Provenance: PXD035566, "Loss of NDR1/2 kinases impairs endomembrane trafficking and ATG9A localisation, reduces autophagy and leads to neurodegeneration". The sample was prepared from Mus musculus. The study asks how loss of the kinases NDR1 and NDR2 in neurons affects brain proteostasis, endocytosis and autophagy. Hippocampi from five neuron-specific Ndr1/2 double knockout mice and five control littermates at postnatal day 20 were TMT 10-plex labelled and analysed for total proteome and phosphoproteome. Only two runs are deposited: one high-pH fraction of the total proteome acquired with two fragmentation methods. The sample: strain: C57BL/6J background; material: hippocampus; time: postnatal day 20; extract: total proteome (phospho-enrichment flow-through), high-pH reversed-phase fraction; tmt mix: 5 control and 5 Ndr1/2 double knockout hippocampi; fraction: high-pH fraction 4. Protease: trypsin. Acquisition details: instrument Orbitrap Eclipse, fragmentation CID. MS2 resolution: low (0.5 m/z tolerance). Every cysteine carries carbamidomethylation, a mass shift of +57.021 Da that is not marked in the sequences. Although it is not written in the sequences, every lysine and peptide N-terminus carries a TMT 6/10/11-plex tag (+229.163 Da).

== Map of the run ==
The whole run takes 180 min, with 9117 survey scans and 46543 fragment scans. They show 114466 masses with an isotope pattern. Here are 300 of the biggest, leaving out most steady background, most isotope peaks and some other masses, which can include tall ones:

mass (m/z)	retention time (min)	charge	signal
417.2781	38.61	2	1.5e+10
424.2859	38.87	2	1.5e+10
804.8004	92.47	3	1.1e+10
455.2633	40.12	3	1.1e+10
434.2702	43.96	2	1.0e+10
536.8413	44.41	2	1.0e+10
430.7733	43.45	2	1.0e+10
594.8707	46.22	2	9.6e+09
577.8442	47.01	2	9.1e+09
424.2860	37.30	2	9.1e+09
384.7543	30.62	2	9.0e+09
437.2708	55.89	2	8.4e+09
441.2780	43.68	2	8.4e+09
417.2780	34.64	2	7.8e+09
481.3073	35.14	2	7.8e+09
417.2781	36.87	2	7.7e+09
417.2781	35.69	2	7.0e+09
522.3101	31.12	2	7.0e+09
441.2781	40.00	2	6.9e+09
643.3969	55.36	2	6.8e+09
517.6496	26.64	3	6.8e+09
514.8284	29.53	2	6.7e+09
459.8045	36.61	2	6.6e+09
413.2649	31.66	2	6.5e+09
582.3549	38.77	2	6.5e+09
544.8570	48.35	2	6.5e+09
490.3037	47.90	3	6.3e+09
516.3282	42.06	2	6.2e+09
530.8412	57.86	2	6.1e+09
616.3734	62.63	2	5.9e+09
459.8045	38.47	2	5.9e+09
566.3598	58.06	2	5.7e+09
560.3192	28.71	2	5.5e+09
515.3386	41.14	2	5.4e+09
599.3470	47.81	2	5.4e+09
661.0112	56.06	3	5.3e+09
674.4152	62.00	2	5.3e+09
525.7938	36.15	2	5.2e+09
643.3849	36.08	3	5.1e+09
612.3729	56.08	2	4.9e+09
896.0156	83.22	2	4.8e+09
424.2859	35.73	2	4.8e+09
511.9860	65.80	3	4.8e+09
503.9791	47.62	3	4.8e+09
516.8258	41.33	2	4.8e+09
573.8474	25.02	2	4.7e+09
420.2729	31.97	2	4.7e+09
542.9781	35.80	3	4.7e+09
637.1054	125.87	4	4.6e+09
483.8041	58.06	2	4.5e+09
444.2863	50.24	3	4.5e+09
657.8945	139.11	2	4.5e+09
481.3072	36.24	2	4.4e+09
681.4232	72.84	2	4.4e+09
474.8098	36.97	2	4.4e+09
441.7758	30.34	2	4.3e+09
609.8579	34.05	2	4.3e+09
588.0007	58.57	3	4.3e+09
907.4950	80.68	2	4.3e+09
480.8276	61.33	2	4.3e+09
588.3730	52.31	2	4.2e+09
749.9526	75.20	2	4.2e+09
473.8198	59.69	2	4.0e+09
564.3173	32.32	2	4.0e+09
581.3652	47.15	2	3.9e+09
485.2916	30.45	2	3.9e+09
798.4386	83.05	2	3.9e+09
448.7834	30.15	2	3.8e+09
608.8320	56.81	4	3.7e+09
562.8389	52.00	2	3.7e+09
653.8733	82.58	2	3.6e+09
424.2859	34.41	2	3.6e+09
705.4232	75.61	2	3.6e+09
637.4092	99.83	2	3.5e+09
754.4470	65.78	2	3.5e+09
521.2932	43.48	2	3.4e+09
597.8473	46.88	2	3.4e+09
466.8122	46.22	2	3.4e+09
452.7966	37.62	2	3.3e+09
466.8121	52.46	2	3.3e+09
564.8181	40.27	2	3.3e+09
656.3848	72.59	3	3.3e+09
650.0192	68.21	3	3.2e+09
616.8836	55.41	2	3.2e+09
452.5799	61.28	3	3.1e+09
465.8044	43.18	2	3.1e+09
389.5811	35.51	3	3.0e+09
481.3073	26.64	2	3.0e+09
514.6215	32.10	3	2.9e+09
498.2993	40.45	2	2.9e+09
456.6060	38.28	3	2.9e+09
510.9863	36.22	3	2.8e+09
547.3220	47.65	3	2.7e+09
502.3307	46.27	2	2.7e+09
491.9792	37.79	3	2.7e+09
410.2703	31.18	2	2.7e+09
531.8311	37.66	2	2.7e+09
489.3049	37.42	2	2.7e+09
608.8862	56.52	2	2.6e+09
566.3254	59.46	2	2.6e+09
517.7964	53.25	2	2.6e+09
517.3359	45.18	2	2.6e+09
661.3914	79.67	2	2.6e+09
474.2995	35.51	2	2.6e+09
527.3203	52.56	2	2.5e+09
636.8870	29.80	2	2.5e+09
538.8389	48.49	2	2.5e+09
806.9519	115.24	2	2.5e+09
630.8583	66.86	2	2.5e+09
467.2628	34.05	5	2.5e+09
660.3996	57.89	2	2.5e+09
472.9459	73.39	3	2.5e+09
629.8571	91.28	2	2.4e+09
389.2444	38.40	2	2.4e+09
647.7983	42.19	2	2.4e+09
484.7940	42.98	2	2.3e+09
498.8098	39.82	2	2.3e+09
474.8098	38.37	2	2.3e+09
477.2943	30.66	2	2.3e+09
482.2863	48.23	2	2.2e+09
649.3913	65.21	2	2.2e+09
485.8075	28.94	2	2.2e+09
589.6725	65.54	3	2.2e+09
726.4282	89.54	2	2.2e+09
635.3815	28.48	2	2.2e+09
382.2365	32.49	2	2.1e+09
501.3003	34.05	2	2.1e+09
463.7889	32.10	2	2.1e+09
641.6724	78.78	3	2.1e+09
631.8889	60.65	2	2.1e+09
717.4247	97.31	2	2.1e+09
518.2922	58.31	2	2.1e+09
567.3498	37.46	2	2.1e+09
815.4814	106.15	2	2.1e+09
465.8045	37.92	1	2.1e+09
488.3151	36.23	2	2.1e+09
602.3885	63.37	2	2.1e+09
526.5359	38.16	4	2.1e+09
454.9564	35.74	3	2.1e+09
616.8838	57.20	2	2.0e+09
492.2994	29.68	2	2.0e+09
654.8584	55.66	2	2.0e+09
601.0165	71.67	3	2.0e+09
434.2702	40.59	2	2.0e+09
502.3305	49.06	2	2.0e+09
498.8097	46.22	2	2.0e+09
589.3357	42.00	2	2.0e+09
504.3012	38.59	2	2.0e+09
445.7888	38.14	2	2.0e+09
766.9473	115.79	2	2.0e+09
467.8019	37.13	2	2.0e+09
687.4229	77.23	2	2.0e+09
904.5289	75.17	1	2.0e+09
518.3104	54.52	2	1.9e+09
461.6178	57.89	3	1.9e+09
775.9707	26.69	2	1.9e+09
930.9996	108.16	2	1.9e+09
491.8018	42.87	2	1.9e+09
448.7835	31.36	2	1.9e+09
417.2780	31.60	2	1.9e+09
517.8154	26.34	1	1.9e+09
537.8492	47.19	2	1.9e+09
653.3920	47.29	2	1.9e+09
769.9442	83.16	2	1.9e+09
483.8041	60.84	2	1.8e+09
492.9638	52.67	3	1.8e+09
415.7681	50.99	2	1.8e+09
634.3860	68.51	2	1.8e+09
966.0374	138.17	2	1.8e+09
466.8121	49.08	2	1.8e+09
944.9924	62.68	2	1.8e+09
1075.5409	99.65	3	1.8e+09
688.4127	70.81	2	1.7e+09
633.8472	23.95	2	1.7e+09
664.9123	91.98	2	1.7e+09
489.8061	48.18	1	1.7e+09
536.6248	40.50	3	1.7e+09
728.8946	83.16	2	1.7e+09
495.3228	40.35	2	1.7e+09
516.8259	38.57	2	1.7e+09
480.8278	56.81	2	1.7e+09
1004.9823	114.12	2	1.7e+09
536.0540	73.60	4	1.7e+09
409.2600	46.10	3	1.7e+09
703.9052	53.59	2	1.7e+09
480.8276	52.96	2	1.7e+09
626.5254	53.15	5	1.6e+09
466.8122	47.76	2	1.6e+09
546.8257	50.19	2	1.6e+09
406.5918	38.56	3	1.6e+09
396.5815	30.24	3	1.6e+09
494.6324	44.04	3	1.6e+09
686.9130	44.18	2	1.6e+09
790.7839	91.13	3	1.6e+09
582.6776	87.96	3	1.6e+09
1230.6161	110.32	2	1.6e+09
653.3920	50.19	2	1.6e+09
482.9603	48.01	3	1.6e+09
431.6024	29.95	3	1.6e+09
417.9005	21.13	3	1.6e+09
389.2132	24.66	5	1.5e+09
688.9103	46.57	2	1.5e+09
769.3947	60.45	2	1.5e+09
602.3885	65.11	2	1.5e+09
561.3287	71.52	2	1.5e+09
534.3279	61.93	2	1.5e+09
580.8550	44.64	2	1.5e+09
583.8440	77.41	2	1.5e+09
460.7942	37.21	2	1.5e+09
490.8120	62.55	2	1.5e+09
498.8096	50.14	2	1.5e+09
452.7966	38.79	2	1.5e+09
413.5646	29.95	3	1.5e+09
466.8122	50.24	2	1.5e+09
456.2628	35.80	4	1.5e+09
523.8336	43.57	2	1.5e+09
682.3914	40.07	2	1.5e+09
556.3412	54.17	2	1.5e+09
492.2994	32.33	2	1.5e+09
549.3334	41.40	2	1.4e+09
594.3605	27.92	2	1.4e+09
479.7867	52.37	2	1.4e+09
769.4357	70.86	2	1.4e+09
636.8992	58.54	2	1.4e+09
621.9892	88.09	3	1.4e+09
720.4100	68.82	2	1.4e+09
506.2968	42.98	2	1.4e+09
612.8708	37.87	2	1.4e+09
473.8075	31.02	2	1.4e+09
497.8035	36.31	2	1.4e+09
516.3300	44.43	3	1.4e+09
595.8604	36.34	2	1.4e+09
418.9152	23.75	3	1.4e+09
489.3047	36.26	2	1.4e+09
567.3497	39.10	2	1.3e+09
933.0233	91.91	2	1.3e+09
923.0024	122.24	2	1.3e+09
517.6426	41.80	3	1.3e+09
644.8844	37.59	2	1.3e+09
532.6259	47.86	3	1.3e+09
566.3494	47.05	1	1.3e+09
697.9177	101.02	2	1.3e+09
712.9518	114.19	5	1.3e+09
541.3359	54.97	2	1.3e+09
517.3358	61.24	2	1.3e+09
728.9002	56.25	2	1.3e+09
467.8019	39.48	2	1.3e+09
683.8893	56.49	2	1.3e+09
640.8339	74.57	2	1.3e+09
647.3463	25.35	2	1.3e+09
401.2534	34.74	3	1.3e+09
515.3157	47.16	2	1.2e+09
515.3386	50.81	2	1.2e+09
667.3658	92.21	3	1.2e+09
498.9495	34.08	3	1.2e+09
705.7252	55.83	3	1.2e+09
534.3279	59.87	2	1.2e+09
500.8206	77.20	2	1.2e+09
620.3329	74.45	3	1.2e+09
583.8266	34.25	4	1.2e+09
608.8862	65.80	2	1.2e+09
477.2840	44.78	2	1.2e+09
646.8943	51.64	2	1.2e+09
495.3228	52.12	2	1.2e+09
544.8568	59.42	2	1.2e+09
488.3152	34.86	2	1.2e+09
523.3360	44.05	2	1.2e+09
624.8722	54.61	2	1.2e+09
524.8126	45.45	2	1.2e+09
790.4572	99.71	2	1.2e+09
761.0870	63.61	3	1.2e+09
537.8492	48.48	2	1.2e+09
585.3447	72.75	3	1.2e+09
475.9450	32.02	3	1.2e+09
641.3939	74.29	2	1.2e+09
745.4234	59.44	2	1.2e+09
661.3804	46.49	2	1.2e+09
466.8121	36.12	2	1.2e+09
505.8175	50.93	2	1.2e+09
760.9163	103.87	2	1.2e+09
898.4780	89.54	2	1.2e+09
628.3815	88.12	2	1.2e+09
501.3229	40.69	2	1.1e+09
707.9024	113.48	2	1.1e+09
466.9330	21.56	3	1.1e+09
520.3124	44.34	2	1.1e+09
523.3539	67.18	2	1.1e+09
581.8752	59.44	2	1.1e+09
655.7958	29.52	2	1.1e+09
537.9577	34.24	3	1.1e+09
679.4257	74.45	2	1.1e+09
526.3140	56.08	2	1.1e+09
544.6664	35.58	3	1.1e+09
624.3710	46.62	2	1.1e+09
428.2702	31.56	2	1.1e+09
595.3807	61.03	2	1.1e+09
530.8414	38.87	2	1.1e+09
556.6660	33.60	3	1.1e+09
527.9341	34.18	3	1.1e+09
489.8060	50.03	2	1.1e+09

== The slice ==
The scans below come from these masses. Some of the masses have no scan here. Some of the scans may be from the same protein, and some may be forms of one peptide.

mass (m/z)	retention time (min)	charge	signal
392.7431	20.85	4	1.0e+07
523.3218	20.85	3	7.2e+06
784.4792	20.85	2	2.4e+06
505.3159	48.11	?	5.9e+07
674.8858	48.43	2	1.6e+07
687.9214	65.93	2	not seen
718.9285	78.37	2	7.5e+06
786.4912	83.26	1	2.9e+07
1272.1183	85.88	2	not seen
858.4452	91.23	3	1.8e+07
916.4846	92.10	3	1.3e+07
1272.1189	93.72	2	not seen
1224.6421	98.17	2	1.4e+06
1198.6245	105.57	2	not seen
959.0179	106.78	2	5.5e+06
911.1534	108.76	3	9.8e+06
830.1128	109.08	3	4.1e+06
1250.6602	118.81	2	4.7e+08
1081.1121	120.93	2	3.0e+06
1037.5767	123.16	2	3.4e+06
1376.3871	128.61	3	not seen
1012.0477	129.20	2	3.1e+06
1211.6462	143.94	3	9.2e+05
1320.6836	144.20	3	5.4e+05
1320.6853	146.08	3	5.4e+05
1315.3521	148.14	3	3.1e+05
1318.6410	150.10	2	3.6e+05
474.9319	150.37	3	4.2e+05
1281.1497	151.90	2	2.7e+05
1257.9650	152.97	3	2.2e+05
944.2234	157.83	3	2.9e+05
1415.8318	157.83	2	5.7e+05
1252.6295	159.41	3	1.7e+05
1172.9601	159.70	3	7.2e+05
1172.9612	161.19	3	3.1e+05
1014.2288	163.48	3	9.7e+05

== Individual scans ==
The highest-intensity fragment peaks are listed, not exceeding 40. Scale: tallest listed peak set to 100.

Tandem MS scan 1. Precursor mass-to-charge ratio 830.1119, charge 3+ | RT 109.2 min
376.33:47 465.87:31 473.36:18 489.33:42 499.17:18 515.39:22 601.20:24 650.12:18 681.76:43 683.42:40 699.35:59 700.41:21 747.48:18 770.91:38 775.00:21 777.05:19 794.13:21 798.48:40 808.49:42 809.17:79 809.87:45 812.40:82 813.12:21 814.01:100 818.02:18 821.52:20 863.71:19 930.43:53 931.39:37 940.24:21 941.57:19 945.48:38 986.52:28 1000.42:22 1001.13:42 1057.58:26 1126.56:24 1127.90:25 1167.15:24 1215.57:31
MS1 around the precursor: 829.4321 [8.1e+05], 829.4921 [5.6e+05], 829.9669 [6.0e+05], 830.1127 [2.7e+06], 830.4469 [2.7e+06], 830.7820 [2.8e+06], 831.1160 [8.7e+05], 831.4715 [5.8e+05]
Labelled peaks: y1 (376.33) | y6 2+ (465.87) | y2 (489.33) | y7 2+ (515.39) | y10 2+ (681.76) | y4 (683.42) | b4 (699.35) | b4 M+1 (700.41) | b13-H2O 2+ (770.91) | y12 2+ (775.00) | b5 (812.40) | y6 (930.43) | y6 M+1 (931.39) | y16 2+ (945.48) | b9 (1126.56) | y9 (1215.57)
First choice: IEQVIGAGEFGEVCSGHLK (near certain)
From: Ephrin type-B receptor 2 (Ephb2, P54763)

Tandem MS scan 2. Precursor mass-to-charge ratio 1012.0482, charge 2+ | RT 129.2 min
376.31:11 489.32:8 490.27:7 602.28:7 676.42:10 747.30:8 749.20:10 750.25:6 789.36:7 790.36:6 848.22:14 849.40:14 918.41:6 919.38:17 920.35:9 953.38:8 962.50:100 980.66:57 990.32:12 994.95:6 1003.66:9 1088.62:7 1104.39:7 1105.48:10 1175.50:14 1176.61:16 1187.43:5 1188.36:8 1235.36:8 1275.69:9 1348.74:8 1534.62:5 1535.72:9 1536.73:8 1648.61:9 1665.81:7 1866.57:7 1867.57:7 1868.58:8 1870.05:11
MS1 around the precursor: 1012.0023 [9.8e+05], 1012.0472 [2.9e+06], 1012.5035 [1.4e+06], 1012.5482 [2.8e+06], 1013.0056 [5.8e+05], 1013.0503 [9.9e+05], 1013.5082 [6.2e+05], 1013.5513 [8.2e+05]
Labelled peaks: y1 (376.31) | b3 (602.28) | y3 (676.42) | b4 (749.20) | b4 M+1 (750.25) | y4 (789.36) | b5 (848.22) | y5 (918.41) | b6 (919.38) | b6 M+1 (920.35) | b8-NH3 (1088.62) | y7 (1104.39) | b8 (1105.48) | y8 (1175.50) | y11 (1535.72) | y11 M+1 (1536.73)
First choice: EENFVASVELWNK (near certain)
From: MAP kinase-activating death domain protein (Madd, Q80U28)

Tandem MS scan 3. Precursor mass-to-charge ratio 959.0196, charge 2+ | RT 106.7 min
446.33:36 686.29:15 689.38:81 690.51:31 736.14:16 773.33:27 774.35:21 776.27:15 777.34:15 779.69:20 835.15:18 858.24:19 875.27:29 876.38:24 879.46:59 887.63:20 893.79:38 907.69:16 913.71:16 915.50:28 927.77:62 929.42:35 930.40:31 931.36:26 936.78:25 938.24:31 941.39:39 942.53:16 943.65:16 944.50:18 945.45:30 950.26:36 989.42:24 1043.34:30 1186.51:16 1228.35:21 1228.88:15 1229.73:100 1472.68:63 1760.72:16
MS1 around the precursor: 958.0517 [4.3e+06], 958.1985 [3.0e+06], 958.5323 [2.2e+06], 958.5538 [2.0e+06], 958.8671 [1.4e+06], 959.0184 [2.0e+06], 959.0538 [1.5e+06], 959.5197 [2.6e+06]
Labelled peaks: b2 (446.33) | y6 (686.29) | b4 (689.38) | b4 M+1 (690.51) | y7 (773.33) | b5 (776.27) | b6-NH3 (858.24) | b6 (875.27) | y9 (929.42) | precursor-H2O 2+ (950.26) | y12 (1228.35)
First choice: TDQDSVIGVSPAVMIR (very likely)
From: MAP kinase-activating death domain protein (Madd, Q80U28)

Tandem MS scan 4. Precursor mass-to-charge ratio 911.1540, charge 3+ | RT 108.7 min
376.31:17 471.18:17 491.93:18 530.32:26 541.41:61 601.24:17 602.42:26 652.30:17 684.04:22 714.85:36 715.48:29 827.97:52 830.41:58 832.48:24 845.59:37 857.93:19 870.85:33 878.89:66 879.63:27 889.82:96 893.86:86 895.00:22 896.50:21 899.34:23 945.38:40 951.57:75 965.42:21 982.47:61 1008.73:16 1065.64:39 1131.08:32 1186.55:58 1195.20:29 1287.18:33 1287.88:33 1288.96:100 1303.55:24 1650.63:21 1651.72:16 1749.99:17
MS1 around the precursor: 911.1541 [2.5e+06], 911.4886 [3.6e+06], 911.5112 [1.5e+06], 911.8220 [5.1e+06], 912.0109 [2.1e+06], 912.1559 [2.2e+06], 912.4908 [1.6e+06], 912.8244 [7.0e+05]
Labelled peaks: y1 (376.31) | b2 (471.18) | y7 2+ (491.93) | y3 (530.32) | y8 2+ (541.41) | y4 (601.24) | b3 (602.42) | b9 2+ (652.30) | y11 2+ (714.85) | b4 (715.48) | b5 (830.41) | y14 2+ (893.86) | b6 (945.38) | y15 2+ (951.57) | y7-NH3 (965.42) | y7 (982.47) | y16 2+ (1008.73) | y17 2+ (1065.64) | y18 2+ (1131.08) | y19 2+ (1195.20) | b9 (1303.55) | b12 (1650.63) | b12 M+1 (1651.72) | b13 (1749.99)
First choice: IQMLDDTQEAFEVPQRAPGK (near certain)
From: FERM, ARHGEF and pleckstrin domain-containing protein 1 (Farp1, F8VPU2)

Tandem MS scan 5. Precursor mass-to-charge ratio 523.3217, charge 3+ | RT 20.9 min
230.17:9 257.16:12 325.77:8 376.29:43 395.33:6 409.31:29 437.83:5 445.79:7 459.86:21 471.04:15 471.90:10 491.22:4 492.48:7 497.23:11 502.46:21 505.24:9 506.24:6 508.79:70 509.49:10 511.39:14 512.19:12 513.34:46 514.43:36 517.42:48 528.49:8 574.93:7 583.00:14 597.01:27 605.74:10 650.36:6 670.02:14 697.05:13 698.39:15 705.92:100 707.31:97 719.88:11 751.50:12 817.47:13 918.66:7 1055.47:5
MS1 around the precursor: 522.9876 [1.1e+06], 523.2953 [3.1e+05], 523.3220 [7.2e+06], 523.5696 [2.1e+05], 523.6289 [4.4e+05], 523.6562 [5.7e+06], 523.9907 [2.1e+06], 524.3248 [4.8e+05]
Labelled peaks: y2 2+ (257.16) | y3 2+ (325.77) | y1 (376.29) | b3 2+ (409.31) | b4 2+ (459.86) | y6 2+ (491.22) | y2 (513.34) | precursor-H2O 3+ (517.42) | b5 2+ (528.49) | b6 2+ (597.01) | y3 (650.36) | y4 (751.50) | b3 (817.47) | b4 (918.66) | b5 (1055.47)
First choice: KTETHHK (near certain)
From: Histone H2A type 1-K (H2ac15, Q8CGP7)

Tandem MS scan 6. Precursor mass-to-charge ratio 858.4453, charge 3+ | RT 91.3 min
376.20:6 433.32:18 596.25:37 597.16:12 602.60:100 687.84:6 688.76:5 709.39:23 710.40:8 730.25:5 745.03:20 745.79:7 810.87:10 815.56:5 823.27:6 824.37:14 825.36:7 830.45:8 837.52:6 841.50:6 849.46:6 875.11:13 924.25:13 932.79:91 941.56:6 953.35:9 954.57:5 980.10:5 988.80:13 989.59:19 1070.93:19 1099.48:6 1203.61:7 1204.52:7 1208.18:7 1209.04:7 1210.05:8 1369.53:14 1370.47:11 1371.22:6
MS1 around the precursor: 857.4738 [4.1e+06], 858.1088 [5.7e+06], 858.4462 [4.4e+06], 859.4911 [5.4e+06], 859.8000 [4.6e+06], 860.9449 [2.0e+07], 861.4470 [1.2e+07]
Labelled peaks: y1 (376.20) | y2 (433.32) | y3 (596.25) | y3 M+1 (597.16) | b8 2+ (602.60) | b10 2+ (687.84) | y4 (709.39) | y4 M+1 (710.40) | b11 2+ (745.03) | b12 2+ (810.87) | y5 (824.37) | b13 2+ (875.11) | b14 2+ (932.79) | b6 (941.56) | y6 (953.35) | b15 2+ (988.80) | b16 2+ (1070.93) | b17 2+ (1099.48) | b8 (1203.61) | y10 (1369.53) | y10 M+1 (1370.47)
First choice: RISQQVFDGNNMEDIYGK isolated at M+1 (very likely)
From: Mannose-6-phosphate isomerase (Mpi, Q924M7)

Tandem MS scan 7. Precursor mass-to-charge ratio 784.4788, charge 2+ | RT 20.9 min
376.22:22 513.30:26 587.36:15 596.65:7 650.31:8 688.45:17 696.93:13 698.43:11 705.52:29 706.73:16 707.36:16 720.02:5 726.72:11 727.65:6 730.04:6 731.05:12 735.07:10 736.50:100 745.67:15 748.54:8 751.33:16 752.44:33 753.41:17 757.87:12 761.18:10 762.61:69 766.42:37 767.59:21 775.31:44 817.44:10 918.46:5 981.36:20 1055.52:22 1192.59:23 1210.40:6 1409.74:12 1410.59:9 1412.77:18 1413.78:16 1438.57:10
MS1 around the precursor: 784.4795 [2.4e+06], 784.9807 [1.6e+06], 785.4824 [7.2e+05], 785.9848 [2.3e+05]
Same neutral mass as scan 5, at another charge and at about the same time. Recurring here: that scan's b3, b4, b5, b6 2+, y1, y2, y3 and y4.
Labelled peaks: y1 (376.22) | y2 (513.30) | b1 (587.36) | b6 2+ (596.65) | y3 (650.31) | b2 (688.45) | y4 (751.33) | precursor-H2O 2+ (775.31) | b3 (817.44) | b4 (918.46) | y6 (981.36) | b5 (1055.52) | b6 (1192.59)
First choice: KTETHHK (near certain)
From: Histone H2A type 1-K (H2ac15, Q8CGP7)

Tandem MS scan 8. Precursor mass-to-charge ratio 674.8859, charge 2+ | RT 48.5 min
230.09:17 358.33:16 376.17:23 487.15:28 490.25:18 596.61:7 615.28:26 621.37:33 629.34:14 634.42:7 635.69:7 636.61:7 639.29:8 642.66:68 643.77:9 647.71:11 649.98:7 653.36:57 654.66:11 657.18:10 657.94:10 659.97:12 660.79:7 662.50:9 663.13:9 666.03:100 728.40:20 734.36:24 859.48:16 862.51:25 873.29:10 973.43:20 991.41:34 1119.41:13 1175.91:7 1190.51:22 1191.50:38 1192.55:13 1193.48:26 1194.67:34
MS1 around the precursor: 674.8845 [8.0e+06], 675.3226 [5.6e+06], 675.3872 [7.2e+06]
Labelled peaks: b1 or y1-H2O (358.33) | y1 (376.17) | b2 (487.15) | y2 (490.25) | b3 (615.28) | y3 (621.37) | precursor-H2O 2+ (666.03) | b4 (728.40) | y4 (734.36) | b5 (859.48) | y5 (862.51) | b6 (973.43) | y6 (991.41)
First choice: QEQLMNK (near certain)
From: Small ribosomal subunit protein uS15m (Mrps15, Q9DC71)

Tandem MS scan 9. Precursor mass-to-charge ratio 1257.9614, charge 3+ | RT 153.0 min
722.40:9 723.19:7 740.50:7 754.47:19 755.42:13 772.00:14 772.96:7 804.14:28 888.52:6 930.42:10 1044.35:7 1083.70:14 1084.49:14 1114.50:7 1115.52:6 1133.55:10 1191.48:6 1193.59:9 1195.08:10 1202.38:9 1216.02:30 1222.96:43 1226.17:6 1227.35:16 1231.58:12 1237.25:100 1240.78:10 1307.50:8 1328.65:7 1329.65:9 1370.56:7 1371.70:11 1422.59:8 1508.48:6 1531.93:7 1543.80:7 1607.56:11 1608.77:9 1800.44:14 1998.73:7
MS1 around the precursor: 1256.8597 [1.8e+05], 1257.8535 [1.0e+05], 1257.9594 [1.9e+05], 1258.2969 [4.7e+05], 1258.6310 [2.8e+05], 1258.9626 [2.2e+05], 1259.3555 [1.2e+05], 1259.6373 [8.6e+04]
Labelled peaks: y14 2+ (722.40) | b10 2+ (754.47) | y7 (772.00) | y7 M+1 (772.96) | b11 2+ (804.14) | y9 (930.42) | b6 (1044.35) | y21 2+ or y30 3+ (1083.70) | y11 (1114.50) | y11 M+1 (1115.52) | y22 2+ (1133.55) | b19 2+ (1222.96) | y12 (1227.35) | y13 (1328.65) | b21 2+ (1329.65) | b9 (1370.56)
First choice: M[+15.9949]M[+15.9949]DEFEVNIHVPAPELQSDTIAITGLAANLDR (very likely)
From: Vigilin (Hdlbp, Q8VDJ3)

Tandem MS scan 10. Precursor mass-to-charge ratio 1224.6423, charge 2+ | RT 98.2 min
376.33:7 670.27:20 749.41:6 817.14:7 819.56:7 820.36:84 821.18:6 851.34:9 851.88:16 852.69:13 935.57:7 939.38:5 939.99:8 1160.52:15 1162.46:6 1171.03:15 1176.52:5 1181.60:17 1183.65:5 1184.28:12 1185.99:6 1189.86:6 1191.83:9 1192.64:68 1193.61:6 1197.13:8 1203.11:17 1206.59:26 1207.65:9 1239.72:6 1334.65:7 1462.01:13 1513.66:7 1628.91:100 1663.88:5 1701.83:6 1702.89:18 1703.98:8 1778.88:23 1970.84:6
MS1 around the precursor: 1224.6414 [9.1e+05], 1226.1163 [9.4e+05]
Labelled peaks: y1 (376.33) | b4 (670.27) | b5-H2O (749.41) | y5 or b6-H2O (820.36) | y6 (935.57) | a7 (939.38) | y8 (1176.52) | b9-H2O (1183.65) | y10 (1334.65) | b12 (1513.66) | b13 (1628.91) | y13-H2O (1663.88) | y14 (1778.88)
First choice: SHSEPAEFSAQLDPSFIK (very likely)
From: 3-mercaptopyruvate sulfurtransferase (Mpst, Q99J99)

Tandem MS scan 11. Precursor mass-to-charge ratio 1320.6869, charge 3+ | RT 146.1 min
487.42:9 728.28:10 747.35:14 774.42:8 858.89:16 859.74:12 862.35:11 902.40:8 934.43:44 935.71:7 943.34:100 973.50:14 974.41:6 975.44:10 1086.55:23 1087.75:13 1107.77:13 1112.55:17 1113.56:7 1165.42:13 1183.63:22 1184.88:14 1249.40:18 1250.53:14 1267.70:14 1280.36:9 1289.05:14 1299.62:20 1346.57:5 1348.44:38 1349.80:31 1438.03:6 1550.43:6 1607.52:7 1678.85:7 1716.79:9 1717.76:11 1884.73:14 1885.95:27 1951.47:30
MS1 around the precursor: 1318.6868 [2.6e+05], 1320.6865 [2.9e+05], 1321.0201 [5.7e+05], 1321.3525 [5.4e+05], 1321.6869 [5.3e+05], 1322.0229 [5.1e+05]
Labelled peaks: -
First choice: no reliable match

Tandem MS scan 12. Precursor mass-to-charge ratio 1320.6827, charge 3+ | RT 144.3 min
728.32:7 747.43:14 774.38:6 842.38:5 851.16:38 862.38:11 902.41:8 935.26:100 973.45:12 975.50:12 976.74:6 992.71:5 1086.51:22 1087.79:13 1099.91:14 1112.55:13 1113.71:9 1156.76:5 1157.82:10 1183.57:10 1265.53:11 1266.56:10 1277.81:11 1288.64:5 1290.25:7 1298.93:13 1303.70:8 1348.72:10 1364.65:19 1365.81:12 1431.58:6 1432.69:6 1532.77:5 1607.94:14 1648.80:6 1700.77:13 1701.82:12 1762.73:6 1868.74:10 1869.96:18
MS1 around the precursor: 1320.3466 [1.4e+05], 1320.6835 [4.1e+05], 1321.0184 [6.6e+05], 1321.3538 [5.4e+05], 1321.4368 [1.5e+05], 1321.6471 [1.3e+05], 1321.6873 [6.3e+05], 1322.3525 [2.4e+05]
Labelled peaks: -
First choice: no peptide assigned

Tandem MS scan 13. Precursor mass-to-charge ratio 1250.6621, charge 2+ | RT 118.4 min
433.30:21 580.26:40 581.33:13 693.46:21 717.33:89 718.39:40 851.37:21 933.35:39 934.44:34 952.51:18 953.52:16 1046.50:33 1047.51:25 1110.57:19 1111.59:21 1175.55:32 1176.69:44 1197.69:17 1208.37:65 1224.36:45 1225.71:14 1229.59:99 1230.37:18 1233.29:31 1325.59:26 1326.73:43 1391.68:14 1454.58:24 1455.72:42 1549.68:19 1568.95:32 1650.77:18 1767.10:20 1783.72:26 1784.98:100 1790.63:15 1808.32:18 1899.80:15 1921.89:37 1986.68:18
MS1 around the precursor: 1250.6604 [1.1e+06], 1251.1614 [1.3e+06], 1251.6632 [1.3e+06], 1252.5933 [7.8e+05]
Labelled peaks: y2 (433.30) | y3 (580.26) | y3 M+1 (581.33) | y4 (693.46) | b5 (717.33) | b5 M+1 (718.39) | y6 (851.37) | b7 (933.35) | y7 (952.51) | b8 (1046.50) | b8 M+1 (1047.51) | y9 (1110.57) | b9 (1175.55) | y10 (1224.36) | y11 (1325.59) | y12 (1454.58) | y13-H2O (1549.68) | y15 (1783.72) | b16-NH3 (1790.63)
First choice: ATLSDSEIETNSATSAIFGK (near certain)
From: MAP kinase-activating death domain protein (Madd, Q80U28)

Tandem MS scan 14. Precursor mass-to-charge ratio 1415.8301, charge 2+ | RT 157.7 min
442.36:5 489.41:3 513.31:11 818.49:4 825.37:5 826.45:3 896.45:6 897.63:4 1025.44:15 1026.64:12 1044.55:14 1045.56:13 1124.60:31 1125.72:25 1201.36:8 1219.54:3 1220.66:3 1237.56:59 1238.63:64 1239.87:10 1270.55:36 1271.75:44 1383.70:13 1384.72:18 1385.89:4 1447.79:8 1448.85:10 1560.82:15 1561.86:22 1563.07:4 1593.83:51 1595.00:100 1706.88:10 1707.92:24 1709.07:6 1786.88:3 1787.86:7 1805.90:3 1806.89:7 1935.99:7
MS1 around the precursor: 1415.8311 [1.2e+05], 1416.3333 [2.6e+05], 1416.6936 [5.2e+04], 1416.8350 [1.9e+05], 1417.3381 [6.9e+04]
Labelled peaks: b2 (442.36) | y2 (489.41) | b3 (513.31) | y5 (818.49) | b6 (825.37) | b6 M+1 (826.45) | b7 (896.45) | b7 M+1 (897.63) | b8 (1025.44) | b8 M+1 (1026.64) | y7 (1044.55) | b9 (1124.60) | b9 M+1 (1125.72) | b10-H2O (1219.54) | b10 (1237.56) | y9 (1270.55) | y10 (1383.70) | b12 (1447.79) | b13 (1560.82) | y12 (1593.83) | y13 (1706.88) | b15 (1786.88) | y14-H2O (1787.86) | y14 (1805.90)
First choice: VIAPTNAEVLPILPEPESLELK (near certain)
From: MAP kinase-activating death domain protein (Madd, Q80U28)

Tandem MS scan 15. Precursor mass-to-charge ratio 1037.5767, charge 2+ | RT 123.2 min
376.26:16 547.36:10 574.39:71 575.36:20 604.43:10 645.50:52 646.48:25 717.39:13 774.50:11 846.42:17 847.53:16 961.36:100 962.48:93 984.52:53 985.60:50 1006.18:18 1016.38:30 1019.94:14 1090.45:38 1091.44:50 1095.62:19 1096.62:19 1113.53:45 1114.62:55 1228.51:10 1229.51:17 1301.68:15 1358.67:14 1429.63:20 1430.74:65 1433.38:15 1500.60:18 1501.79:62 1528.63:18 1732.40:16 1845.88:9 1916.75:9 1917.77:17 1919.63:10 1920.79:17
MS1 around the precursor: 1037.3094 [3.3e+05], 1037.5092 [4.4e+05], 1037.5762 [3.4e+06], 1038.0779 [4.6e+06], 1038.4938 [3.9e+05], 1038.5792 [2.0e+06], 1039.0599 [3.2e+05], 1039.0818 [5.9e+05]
Labelled peaks: y1 (376.26) | b3 (547.36) | y3 (574.39) | y3 M+1 (575.36) | b4 (604.43) | y4 (645.50) | y4 M+1 (646.48) | b5 (717.39) | y5 (774.50) | b6 (846.42) | b7 (961.36) | y7 (984.52) | b8 (1090.45) | y8-H2O (1095.62) | y8 (1113.53) | y9 (1228.51) | b11 (1429.63) | b12 (1500.60)
First choice: LGFGLEDEPLEAPTK (near certain)
From: Erlin-2 (Erlin2, Q8BFZ9)

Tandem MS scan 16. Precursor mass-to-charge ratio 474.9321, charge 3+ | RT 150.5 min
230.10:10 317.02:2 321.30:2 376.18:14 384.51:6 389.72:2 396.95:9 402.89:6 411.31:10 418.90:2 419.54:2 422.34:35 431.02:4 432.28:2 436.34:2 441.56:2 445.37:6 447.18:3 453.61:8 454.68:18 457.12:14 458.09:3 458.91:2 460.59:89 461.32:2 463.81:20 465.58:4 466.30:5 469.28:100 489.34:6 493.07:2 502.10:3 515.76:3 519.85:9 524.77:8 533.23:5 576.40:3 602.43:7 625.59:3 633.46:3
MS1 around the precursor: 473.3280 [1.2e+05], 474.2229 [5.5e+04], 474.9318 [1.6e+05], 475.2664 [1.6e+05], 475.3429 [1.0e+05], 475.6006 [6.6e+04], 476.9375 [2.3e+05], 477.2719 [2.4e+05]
Labelled peaks: -
First choice: unidentified

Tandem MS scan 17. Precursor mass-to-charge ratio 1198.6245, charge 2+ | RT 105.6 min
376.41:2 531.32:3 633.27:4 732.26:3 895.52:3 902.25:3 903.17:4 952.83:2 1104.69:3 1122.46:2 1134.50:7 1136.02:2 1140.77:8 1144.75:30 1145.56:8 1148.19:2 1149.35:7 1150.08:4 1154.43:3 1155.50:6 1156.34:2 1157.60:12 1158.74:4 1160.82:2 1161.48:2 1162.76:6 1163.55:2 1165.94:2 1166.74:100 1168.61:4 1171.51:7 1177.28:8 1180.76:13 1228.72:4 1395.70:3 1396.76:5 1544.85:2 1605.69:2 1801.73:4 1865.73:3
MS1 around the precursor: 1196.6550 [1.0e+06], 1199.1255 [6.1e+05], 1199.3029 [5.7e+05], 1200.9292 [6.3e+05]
Labelled peaks: y1 (376.41) | b3 (531.32) | y3 (633.27) | y4 (732.26) | y5 (895.52) | a8 (1140.77) | b8 (1168.61) | y7 (1171.51) | y8 (1228.72) | y11 (1605.69) | y13 (1865.73)
First choice: TISPYTM[+15.9949]EGYLYVQEK (very likely)
From: Rho GTPase-activating protein 26 (Arhgap26, Q6ZQ82)

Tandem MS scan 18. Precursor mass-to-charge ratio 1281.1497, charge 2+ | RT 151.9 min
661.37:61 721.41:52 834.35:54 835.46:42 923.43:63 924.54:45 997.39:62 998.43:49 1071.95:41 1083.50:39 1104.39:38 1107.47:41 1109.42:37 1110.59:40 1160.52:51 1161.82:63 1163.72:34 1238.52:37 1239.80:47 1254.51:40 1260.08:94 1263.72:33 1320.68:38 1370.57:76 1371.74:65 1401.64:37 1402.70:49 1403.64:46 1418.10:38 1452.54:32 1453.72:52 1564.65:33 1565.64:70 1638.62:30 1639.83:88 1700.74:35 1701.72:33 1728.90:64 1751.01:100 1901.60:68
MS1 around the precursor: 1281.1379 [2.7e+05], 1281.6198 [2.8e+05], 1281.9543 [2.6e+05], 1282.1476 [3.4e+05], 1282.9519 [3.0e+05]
Labelled peaks: y4 (661.37) | b4 (721.41) | b5 (834.35) | y6 (923.43) | y6 M+1 (924.54) | b6 (997.39) | b6 M+1 (998.43) | y8 (1109.42) | b7 (1160.52) | y9 (1238.52) | y10 (1401.64) | b9 (1452.54) | y11 (1564.65) | b11 (1638.62)
First choice: ETFNLYYYEADFDLATK (near certain)
From: Ephrin type-B receptor 2 (Ephb2, P54763)

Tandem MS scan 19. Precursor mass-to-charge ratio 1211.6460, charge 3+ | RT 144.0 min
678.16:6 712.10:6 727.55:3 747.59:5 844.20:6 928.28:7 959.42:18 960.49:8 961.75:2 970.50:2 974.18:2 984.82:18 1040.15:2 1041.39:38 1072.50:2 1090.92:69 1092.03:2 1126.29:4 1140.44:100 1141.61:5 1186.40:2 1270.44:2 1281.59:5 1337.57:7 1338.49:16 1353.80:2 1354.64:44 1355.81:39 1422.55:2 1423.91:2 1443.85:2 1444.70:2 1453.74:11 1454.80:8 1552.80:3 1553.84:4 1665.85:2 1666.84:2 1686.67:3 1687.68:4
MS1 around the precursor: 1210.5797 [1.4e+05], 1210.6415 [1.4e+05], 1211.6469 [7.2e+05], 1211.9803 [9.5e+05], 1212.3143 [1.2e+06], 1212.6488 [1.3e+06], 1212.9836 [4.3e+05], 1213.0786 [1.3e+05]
Labelled peaks: y11 2+ (727.55) | y6 (959.42) | y6 M+1 (960.49) | b14 2+ (984.82) | b15 2+ (1041.39) | y7 (1072.50) | b16 2+ (1090.92) | b17 2+ (1140.44) | b20 2+ (1281.59) | y10 (1354.64) | y10 M+1 (1355.81) | y11 (1453.74) | y11 M+1 (1454.80) | y12 (1552.80) | y12 M+1 (1553.84) | y13 (1665.85) | b11 (1686.67) | b11 M+1 (1687.68)
First choice: INERYELCDTYPALLVVPANIPDEELK (very likely)
From: Phosphatidylinositol-3,5-bisphosphate 3-phosphatase MTMR2 (Mtmr2, Q9Z2D1)

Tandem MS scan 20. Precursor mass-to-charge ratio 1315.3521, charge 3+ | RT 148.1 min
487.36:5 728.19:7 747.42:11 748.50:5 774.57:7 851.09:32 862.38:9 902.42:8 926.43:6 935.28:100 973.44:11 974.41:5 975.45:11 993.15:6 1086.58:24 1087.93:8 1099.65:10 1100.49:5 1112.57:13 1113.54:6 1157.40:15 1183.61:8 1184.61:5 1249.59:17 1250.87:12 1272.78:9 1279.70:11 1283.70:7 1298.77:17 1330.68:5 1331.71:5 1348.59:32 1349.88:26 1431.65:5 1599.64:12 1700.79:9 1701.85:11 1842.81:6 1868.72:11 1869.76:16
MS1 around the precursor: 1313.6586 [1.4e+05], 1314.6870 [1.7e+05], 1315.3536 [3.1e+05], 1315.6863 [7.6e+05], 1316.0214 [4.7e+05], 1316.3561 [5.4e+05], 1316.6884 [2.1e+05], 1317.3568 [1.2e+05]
Labelled peaks: y7 (747.42) | y7 M+1 (748.50) | b6 (774.57) | y16 2+ (851.09) | y8 (862.38) | b7 (902.42) | y18 2+ (935.28) | b8 (973.44) | b8 M+1 (974.41) | y9 (975.45) | b9 (1086.58) | y21 2+ (1099.65) | y10 (1112.57) | y22 2+ (1157.40) | y11 (1183.61) | y11 M+1 (1184.61) | b10 (1249.59) | y25 2+ or b24-H2O 2+ (1298.77) | b11 or y26 2+ (1348.59) | y13 (1431.65) | b29 2+ (1599.64) | y16 (1700.79) | y16 M+1 (1701.85) | b16-NH3 (1842.81)
First choice: GSITSVQAIYVPADDLTDPAPATTFAHLDATTVLSR (near certain)
From: ATP synthase F(1) complex catalytic subunit beta, mitochondrial (Atp5f1b, P56480)

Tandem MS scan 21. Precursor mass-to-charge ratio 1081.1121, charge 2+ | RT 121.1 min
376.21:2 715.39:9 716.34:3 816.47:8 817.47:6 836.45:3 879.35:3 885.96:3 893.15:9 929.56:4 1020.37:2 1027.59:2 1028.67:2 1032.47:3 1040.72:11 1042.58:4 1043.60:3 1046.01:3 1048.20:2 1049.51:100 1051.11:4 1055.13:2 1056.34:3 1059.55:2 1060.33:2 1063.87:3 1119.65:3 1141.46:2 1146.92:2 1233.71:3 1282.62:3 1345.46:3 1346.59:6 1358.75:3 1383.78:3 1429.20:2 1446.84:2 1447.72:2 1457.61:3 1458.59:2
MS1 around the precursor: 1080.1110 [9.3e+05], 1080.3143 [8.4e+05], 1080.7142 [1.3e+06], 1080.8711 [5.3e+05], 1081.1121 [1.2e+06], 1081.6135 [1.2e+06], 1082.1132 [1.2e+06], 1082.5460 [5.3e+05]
Labelled peaks: y1 (376.21) | y4 (715.39) | y5 (816.47) | y13 2+ (836.45) | y14 2+ (893.15) | y6 (929.56) | b7 (1020.37) | y7 (1042.58) | y7 M+1 (1043.60) | b8 (1119.65) | b11 (1446.84) | b11 M+1 (1447.72)
First choice: M[+15.9949]IENASEVLITPLEK (near certain)
From: Rho GTPase-activating protein 26 (Arhgap26, Q6ZQ82)

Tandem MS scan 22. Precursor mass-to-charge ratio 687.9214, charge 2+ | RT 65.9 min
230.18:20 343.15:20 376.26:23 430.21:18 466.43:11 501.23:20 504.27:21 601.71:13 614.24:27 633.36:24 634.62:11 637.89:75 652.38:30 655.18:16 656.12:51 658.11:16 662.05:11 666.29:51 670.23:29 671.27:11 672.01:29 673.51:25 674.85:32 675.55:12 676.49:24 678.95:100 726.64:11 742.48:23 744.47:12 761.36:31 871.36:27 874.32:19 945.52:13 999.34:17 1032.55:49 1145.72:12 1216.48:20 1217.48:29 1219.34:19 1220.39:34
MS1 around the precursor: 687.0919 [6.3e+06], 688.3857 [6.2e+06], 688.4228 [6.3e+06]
Labelled peaks: b1 (343.15) | y1 (376.26) | b2 (430.21) | b3 (501.23) | y2 (504.27) | b4 (614.24) | y3 (633.36) | precursor-H2O 2+ (678.95) | b5 (742.48) | y4 (761.36) | b6 (871.36) | y5 (874.32) | y6 (945.52) | y7 (1032.55)
First choice: LSALQEQK (near certain)
From: Brain-enriched guanylate kinase-associated protein (Begain, Q68EF6)

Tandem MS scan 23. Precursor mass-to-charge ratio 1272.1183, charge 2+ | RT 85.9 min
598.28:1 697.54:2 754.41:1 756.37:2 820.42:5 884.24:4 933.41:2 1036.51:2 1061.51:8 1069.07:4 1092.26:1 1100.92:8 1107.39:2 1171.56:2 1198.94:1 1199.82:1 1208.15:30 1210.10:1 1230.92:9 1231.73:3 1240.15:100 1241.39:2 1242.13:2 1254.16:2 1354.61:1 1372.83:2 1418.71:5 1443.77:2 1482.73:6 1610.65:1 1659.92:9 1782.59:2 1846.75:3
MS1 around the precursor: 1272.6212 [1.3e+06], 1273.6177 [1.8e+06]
Labelled peaks: y7 (884.24) | b7 (933.41) | b8 (1061.51) | y20 2+ (1100.92) | y10 (1171.56) | b11 (1372.83) | b12 (1443.77) | y13 (1482.73) | b14 (1659.92)
First choice: IP[+15.9949]SAVGYQPTLATDM[+31.9898]GTMQER (long shot) or IPSAVGYQP[+15.9949]TLATDM[+31.9898]GTMQER (long shot)
From: ATP synthase F(1) complex catalytic subunit beta, mitochondrial (Atp5f1b, P56480), if the peptide is right

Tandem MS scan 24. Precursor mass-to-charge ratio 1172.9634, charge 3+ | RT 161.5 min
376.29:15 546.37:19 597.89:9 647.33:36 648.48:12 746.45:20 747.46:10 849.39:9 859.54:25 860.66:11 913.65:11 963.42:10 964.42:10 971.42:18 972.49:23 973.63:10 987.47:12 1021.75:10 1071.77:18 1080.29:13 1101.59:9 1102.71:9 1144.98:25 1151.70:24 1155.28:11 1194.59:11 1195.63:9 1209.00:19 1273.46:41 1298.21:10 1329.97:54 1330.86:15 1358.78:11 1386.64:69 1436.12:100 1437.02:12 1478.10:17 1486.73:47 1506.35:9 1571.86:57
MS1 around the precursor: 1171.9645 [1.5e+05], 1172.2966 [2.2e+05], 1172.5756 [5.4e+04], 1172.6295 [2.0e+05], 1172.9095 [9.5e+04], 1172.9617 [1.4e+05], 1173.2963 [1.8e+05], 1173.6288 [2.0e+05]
Labelled peaks: y1 (376.29) | y3 (546.37) | b9 2+ (597.89) | y4 (647.33) | y4 M+1 (648.48) | y5 (746.45) | y5 M+1 (747.46) | b13 2+ (849.39) | y6 (859.54) | y6 M+1 (860.66) | b14 2+ (913.65) | y7 (972.49) | y7 M+1 (973.63) | b15 2+ (987.47) | b17 2+ (1080.29) | y8 (1101.59) | b18 2+ (1144.98) | b9 (1194.59) | b9 M+1 (1195.63) | b19 2+ (1209.00) | b20 2+ (1273.46) | b21 2+ (1329.97) | y10 (1358.78) | b22 2+ (1386.64) | b23 2+ (1436.12) | b24 2+ (1486.73)
First choice: QFAPIHAEAP[+15.9949]EFIEM[+15.9949]SVEQEILVTGIK (toss-up) or QFAPIH[+15.9949]AEAPEFIEM[+15.9949]SVEQEILVTGIK (long shot) or QFAP[+15.9949]IHAEAPEFIEM[+15.9949]SVEQEILVTGIK (long shot)
From: ATP synthase F(1) complex catalytic subunit beta, mitochondrial (Atp5f1b, P56480), if the peptide is right

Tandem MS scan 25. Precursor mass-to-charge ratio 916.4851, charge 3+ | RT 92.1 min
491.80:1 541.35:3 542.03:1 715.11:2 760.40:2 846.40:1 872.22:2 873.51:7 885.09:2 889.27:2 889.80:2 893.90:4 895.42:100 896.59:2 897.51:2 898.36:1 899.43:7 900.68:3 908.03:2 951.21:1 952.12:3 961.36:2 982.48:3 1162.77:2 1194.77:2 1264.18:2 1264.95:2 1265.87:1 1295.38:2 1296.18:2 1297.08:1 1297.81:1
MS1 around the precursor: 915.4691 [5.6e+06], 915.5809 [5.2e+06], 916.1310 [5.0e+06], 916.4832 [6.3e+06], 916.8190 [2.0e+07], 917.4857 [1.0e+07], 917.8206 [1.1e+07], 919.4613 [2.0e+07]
Relative to scan 4, this peptide measures about 15.99 Da heavier. Recurring here: that scan's y7, y8 2+, y11 2+ and y14 2+.
Labelled peaks: y8 2+ (541.35) | y11 2+ (715.11) | y14-H2O 2+ (885.09) | y14 2+ (893.90) | y7 (982.48)
First choice: IQM[+15.9949]LDDTQEAFEVPQRAPGK (very likely)
From: FERM, ARHGEF and pleckstrin domain-containing protein 1 (Farp1, F8VPU2)

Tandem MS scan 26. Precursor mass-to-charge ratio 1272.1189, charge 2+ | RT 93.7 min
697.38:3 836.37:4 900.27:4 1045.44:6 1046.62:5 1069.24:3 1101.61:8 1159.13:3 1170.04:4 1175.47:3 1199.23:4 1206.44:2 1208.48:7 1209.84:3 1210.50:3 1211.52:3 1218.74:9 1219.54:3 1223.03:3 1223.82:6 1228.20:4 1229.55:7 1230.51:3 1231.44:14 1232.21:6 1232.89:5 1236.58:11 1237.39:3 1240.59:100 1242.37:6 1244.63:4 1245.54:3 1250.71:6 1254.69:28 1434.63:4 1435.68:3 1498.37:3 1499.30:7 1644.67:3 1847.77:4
Labelled peaks: b5 (697.38) | y7 (900.27) | b8 (1045.44) | y13 (1498.37) | b16 (1847.77)
First choice: IPSAVGYQPTLATDM[+15.9949]GTM[+31.9898]QER (long shot)
From: ATP synthase F(1) complex catalytic subunit beta, mitochondrial (Atp5f1b, P56480), if the peptide is right

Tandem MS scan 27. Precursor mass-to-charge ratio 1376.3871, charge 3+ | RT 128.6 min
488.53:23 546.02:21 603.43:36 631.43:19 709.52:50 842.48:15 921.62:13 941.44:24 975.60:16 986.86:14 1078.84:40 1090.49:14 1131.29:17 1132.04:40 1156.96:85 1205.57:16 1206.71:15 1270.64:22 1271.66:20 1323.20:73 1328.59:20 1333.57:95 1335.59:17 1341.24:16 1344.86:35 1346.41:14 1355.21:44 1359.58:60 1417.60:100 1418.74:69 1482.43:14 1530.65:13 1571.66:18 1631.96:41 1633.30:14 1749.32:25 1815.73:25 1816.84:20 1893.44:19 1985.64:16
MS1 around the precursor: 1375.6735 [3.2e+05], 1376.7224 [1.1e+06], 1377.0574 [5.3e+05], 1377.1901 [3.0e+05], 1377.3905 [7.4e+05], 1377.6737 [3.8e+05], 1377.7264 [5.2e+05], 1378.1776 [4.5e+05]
Labelled peaks: y6 2+ (488.53) | y7 2+ (546.02) | y8 2+ (603.43) | b4 (631.43) | y10 2+ (709.52) | b6 (842.48) | b7 (941.44) | y6 (975.60) | y15 2+ (986.86) | b19 2+ (1078.84) | y7 (1090.49) | y18 2+ (1156.96) | y8 (1205.57) | y8 M+1 (1206.71) | b11 (1328.59) | y10 (1417.60) | y10 M+1 (1418.74) | y11 (1530.65) | b14 (1571.66) | y12 (1631.96) | y30 2+ (1749.32) | b16 (1815.73) | b16 M+1 (1816.84) | y33 2+ (1893.44)
First choice: INSSPNVNTTASGVEDLNIIQVTIPDDDNERLSK (very likely)
From: General transcription factor II-I (Gtf2i, Q9ESZ8)

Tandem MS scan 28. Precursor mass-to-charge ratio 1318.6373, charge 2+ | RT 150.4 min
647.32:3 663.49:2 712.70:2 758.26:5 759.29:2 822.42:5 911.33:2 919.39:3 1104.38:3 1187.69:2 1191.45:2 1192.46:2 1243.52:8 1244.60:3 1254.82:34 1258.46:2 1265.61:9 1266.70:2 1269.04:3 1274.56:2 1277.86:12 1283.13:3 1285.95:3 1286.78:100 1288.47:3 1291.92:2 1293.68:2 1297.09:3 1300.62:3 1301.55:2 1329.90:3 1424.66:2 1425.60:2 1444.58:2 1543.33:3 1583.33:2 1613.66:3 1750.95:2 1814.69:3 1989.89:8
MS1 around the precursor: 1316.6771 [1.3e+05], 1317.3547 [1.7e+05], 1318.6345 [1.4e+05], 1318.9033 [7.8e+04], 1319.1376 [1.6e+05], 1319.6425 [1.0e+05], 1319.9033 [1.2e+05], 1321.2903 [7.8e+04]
Labelled peaks: y4 (663.49) | b5 (822.42) | y6 (911.33) | y8 (1187.69) | b8 (1192.46) | y9 (1258.46) | y10 (1329.90)
First choice: GSM[+15.9949]WDQLEDAAM[+15.9949]ETFSLSK (very likely)
From: MAP kinase-activating death domain protein (Madd, Q80U28)

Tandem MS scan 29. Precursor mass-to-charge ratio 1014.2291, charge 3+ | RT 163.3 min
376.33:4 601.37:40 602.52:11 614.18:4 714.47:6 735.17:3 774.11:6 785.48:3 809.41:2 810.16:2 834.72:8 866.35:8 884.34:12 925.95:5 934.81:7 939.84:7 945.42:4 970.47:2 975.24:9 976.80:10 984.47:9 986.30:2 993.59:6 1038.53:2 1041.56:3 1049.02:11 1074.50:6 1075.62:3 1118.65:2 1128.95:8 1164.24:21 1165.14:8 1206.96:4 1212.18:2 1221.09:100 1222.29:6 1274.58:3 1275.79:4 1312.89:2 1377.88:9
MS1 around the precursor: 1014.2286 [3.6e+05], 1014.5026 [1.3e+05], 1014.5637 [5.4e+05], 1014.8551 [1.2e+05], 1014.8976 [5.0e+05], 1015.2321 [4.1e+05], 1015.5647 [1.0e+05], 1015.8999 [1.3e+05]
Labelled peaks: y1 (376.33) | y3 (601.37) | y3 M+1 (602.52) | y4 (714.47) | b10 2+ (735.17) | y5 (785.48) | b12 2+ (834.72) | b13 2+ (884.34) | b14 2+ (934.81) | y6 (945.42) | b15-H2O 2+ (975.24) | b15 2+ (984.47) | b16 2+ (1049.02) | y7 (1074.50) | y7 M+1 (1075.62) | b18 2+ (1164.24) | b19 2+ (1221.09) | y9 (1274.58)
First choice: RIQEIIEDLEAQVTVECAIPQK (near certain)
From: Vigilin (Hdlbp, Q8VDJ3)

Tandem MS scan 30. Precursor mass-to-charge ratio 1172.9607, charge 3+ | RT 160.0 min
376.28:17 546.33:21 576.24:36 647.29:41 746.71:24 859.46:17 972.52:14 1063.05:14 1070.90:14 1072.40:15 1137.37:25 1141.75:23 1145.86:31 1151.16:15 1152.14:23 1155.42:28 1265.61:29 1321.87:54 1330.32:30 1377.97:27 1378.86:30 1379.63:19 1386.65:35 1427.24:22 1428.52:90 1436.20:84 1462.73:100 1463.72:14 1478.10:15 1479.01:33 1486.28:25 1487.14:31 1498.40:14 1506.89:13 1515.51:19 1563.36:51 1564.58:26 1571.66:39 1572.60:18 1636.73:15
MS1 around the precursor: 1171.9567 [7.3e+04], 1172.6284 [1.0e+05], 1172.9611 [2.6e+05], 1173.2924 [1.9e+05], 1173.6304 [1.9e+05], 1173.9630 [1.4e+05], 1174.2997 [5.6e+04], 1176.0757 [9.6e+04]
Labelled peaks: -
First choice: not identified

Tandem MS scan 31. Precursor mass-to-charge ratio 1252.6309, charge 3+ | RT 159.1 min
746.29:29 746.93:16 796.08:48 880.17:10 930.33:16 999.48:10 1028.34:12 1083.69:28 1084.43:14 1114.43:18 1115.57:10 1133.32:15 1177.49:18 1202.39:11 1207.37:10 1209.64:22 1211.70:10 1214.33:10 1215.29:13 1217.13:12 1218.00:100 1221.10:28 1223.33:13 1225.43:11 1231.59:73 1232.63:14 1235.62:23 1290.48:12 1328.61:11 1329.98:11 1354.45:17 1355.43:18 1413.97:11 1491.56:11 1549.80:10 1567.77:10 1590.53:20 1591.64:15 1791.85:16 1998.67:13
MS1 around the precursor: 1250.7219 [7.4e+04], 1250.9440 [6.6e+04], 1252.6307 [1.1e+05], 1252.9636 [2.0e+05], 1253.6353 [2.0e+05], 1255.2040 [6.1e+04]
Labelled peaks: b10 2+ (746.29) | b11 2+ (796.08) | y9 (930.33) | y19 2+ (999.48) | b6 (1028.34) | y21 2+ or y30 3+ (1083.69) | y11 (1114.43) | y11 M+1 (1115.57) | y22 2+ (1133.32) | y12-H2O (1209.64) | b19 2+ (1214.33) | b8-H2O (1223.33) | y13 (1328.61) | b9 (1354.45) | b23 2+ (1413.97) | b10 (1491.56) | y29 2+ (1567.77) | b11 (1590.53) | b11 M+1 (1591.64) | b31 2+ (1791.85)
First choice: M[+15.9949]MDEFEVNIHVPAPELQSDTIAITGLAANLDR (toss-up) or MM[+15.9949]DEFEVNIHVPAPELQSDTIAITGLAANLDR (toss-up)
From: Vigilin (Hdlbp, Q8VDJ3)

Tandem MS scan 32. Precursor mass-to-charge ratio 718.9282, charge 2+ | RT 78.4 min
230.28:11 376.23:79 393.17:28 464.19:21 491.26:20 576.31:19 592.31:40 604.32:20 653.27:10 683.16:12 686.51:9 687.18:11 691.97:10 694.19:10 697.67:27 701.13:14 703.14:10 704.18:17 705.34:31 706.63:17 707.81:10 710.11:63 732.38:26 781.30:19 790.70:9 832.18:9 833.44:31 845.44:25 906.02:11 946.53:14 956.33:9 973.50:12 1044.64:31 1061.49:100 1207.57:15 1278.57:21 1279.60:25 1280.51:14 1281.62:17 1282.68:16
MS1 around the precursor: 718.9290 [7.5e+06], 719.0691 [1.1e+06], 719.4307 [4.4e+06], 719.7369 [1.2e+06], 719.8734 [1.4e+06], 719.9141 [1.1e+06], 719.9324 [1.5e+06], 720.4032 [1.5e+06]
Labelled peaks: y1 (376.23) | b1 (393.17) | b2 (464.19) | y2 (491.26) | b3 (592.31) | y3 (604.32) | b4 (705.34) | precursor-H2O 2+ (710.11) | y4 (732.38) | b5 (833.44) | y5 (845.44) | b6 (946.53) | y6 (973.50) | y7 (1044.64) | b7 (1061.49)
First choice: YAQIQLDK (near certain)
From: Beclin-1 (Becn1, O88597)

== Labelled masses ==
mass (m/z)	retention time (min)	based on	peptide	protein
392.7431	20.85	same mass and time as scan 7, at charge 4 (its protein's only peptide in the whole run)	KTETHHK	H2ac15 (rests on one peptide)
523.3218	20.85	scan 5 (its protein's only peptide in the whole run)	KTETHHK	H2ac15 (rests on one peptide)
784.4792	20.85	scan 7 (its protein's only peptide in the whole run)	KTETHHK	H2ac15 (rests on one peptide)
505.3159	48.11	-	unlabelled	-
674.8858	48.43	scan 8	QEQLMNK	Mrps15
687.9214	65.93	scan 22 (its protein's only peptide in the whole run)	LSALQEQK	Begain (rests on one peptide)
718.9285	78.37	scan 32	YAQIQLDK	Becn1
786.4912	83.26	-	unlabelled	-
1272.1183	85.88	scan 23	IP[+15.9949]SAVGYQPTLATDM[+31.9898]GTMQER (only a guess)	Atp5f1b, if the peptide is right
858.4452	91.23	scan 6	RISQQVFDGNNMEDIYGK isolated at M+1	Mpi
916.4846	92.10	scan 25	IQM[+15.9949]LDDTQEAFEVPQRAPGK	Farp1
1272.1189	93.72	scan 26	IPSAVGYQPTLATDM[+15.9949]GTM[+31.9898]QER (only a guess)	Atp5f1b, if the peptide is right
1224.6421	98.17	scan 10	SHSEPAEFSAQLDPSFIK	Mpst
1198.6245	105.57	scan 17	TISPYTM[+15.9949]EGYLYVQEK	Arhgap26
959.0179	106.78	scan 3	TDQDSVIGVSPAVMIR	Madd
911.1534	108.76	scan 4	IQMLDDTQEAFEVPQRAPGK	Farp1
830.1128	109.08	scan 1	IEQVIGAGEFGEVCSGHLK	Ephb2
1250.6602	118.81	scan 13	ATLSDSEIETNSATSAIFGK	Madd
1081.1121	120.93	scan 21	M[+15.9949]IENASEVLITPLEK	Arhgap26
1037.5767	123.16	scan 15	LGFGLEDEPLEAPTK	Erlin2
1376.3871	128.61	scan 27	INSSPNVNTTASGVEDLNIIQVTIPDDDNERLSK	Gtf2i
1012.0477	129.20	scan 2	EENFVASVELWNK	Madd
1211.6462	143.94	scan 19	INERYELCDTYPALLVVPANIPDEELK	Mtmr2
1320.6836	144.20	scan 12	unlabelled	-
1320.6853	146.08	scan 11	unlabelled	-
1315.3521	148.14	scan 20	GSITSVQAIYVPADDLTDPAPATTFAHLDATTVLSR	Atp5f1b
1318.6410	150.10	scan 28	GSM[+15.9949]WDQLEDAAM[+15.9949]ETFSLSK	Madd
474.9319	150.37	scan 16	unlabelled	-
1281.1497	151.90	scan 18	ETFNLYYYEADFDLATK	Ephb2
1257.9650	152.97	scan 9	M[+15.9949]M[+15.9949]DEFEVNIHVPAPELQSDTIAITGLAANLDR	Hdlbp
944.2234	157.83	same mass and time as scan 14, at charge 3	VIAPTNAEVLPILPEPESLELK	Madd
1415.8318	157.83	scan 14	VIAPTNAEVLPILPEPESLELK	Madd
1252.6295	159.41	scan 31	M[+15.9949]MDEFEVNIHVPAPELQSDTIAITGLAANLDR (site uncertain)	Hdlbp
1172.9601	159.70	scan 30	unlabelled	-
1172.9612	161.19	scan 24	QFAPIHAEAP[+15.9949]EFIEM[+15.9949]SVEQEILVTGIK (uncertain)	Atp5f1b, if the peptide is right
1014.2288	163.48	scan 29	RIQEIIEDLEAQVTVECAIPQK	Hdlbp

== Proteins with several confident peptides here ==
- Scans 1 and 18: 2 peptides of Ephrin type-B receptor 2 (Ephb2, P54763). These scans cover residues 109-125 and 623-641 of its 986 residues.
- Scans 2, 3, 13, 14 and 28: 5 peptides of MAP kinase-activating death domain protein (Madd, Q80U28). These scans cover residues 403-424, 1112-1124, 1173-1188, 1234-1253 and 1290-1308 of its 1577 residues.
- Scans 9, 29 and 31: 2 peptides of Vigilin (Hdlbp, Q8VDJ3). These scans cover residues 862-883 and 998-1029 of its 1268 residues.
- Scans 17 and 21: 2 peptides of Rho GTPase-activating protein 26 (Arhgap26, Q6ZQ82). These scans cover residues 104-118 and 262-277 of its 814 residues.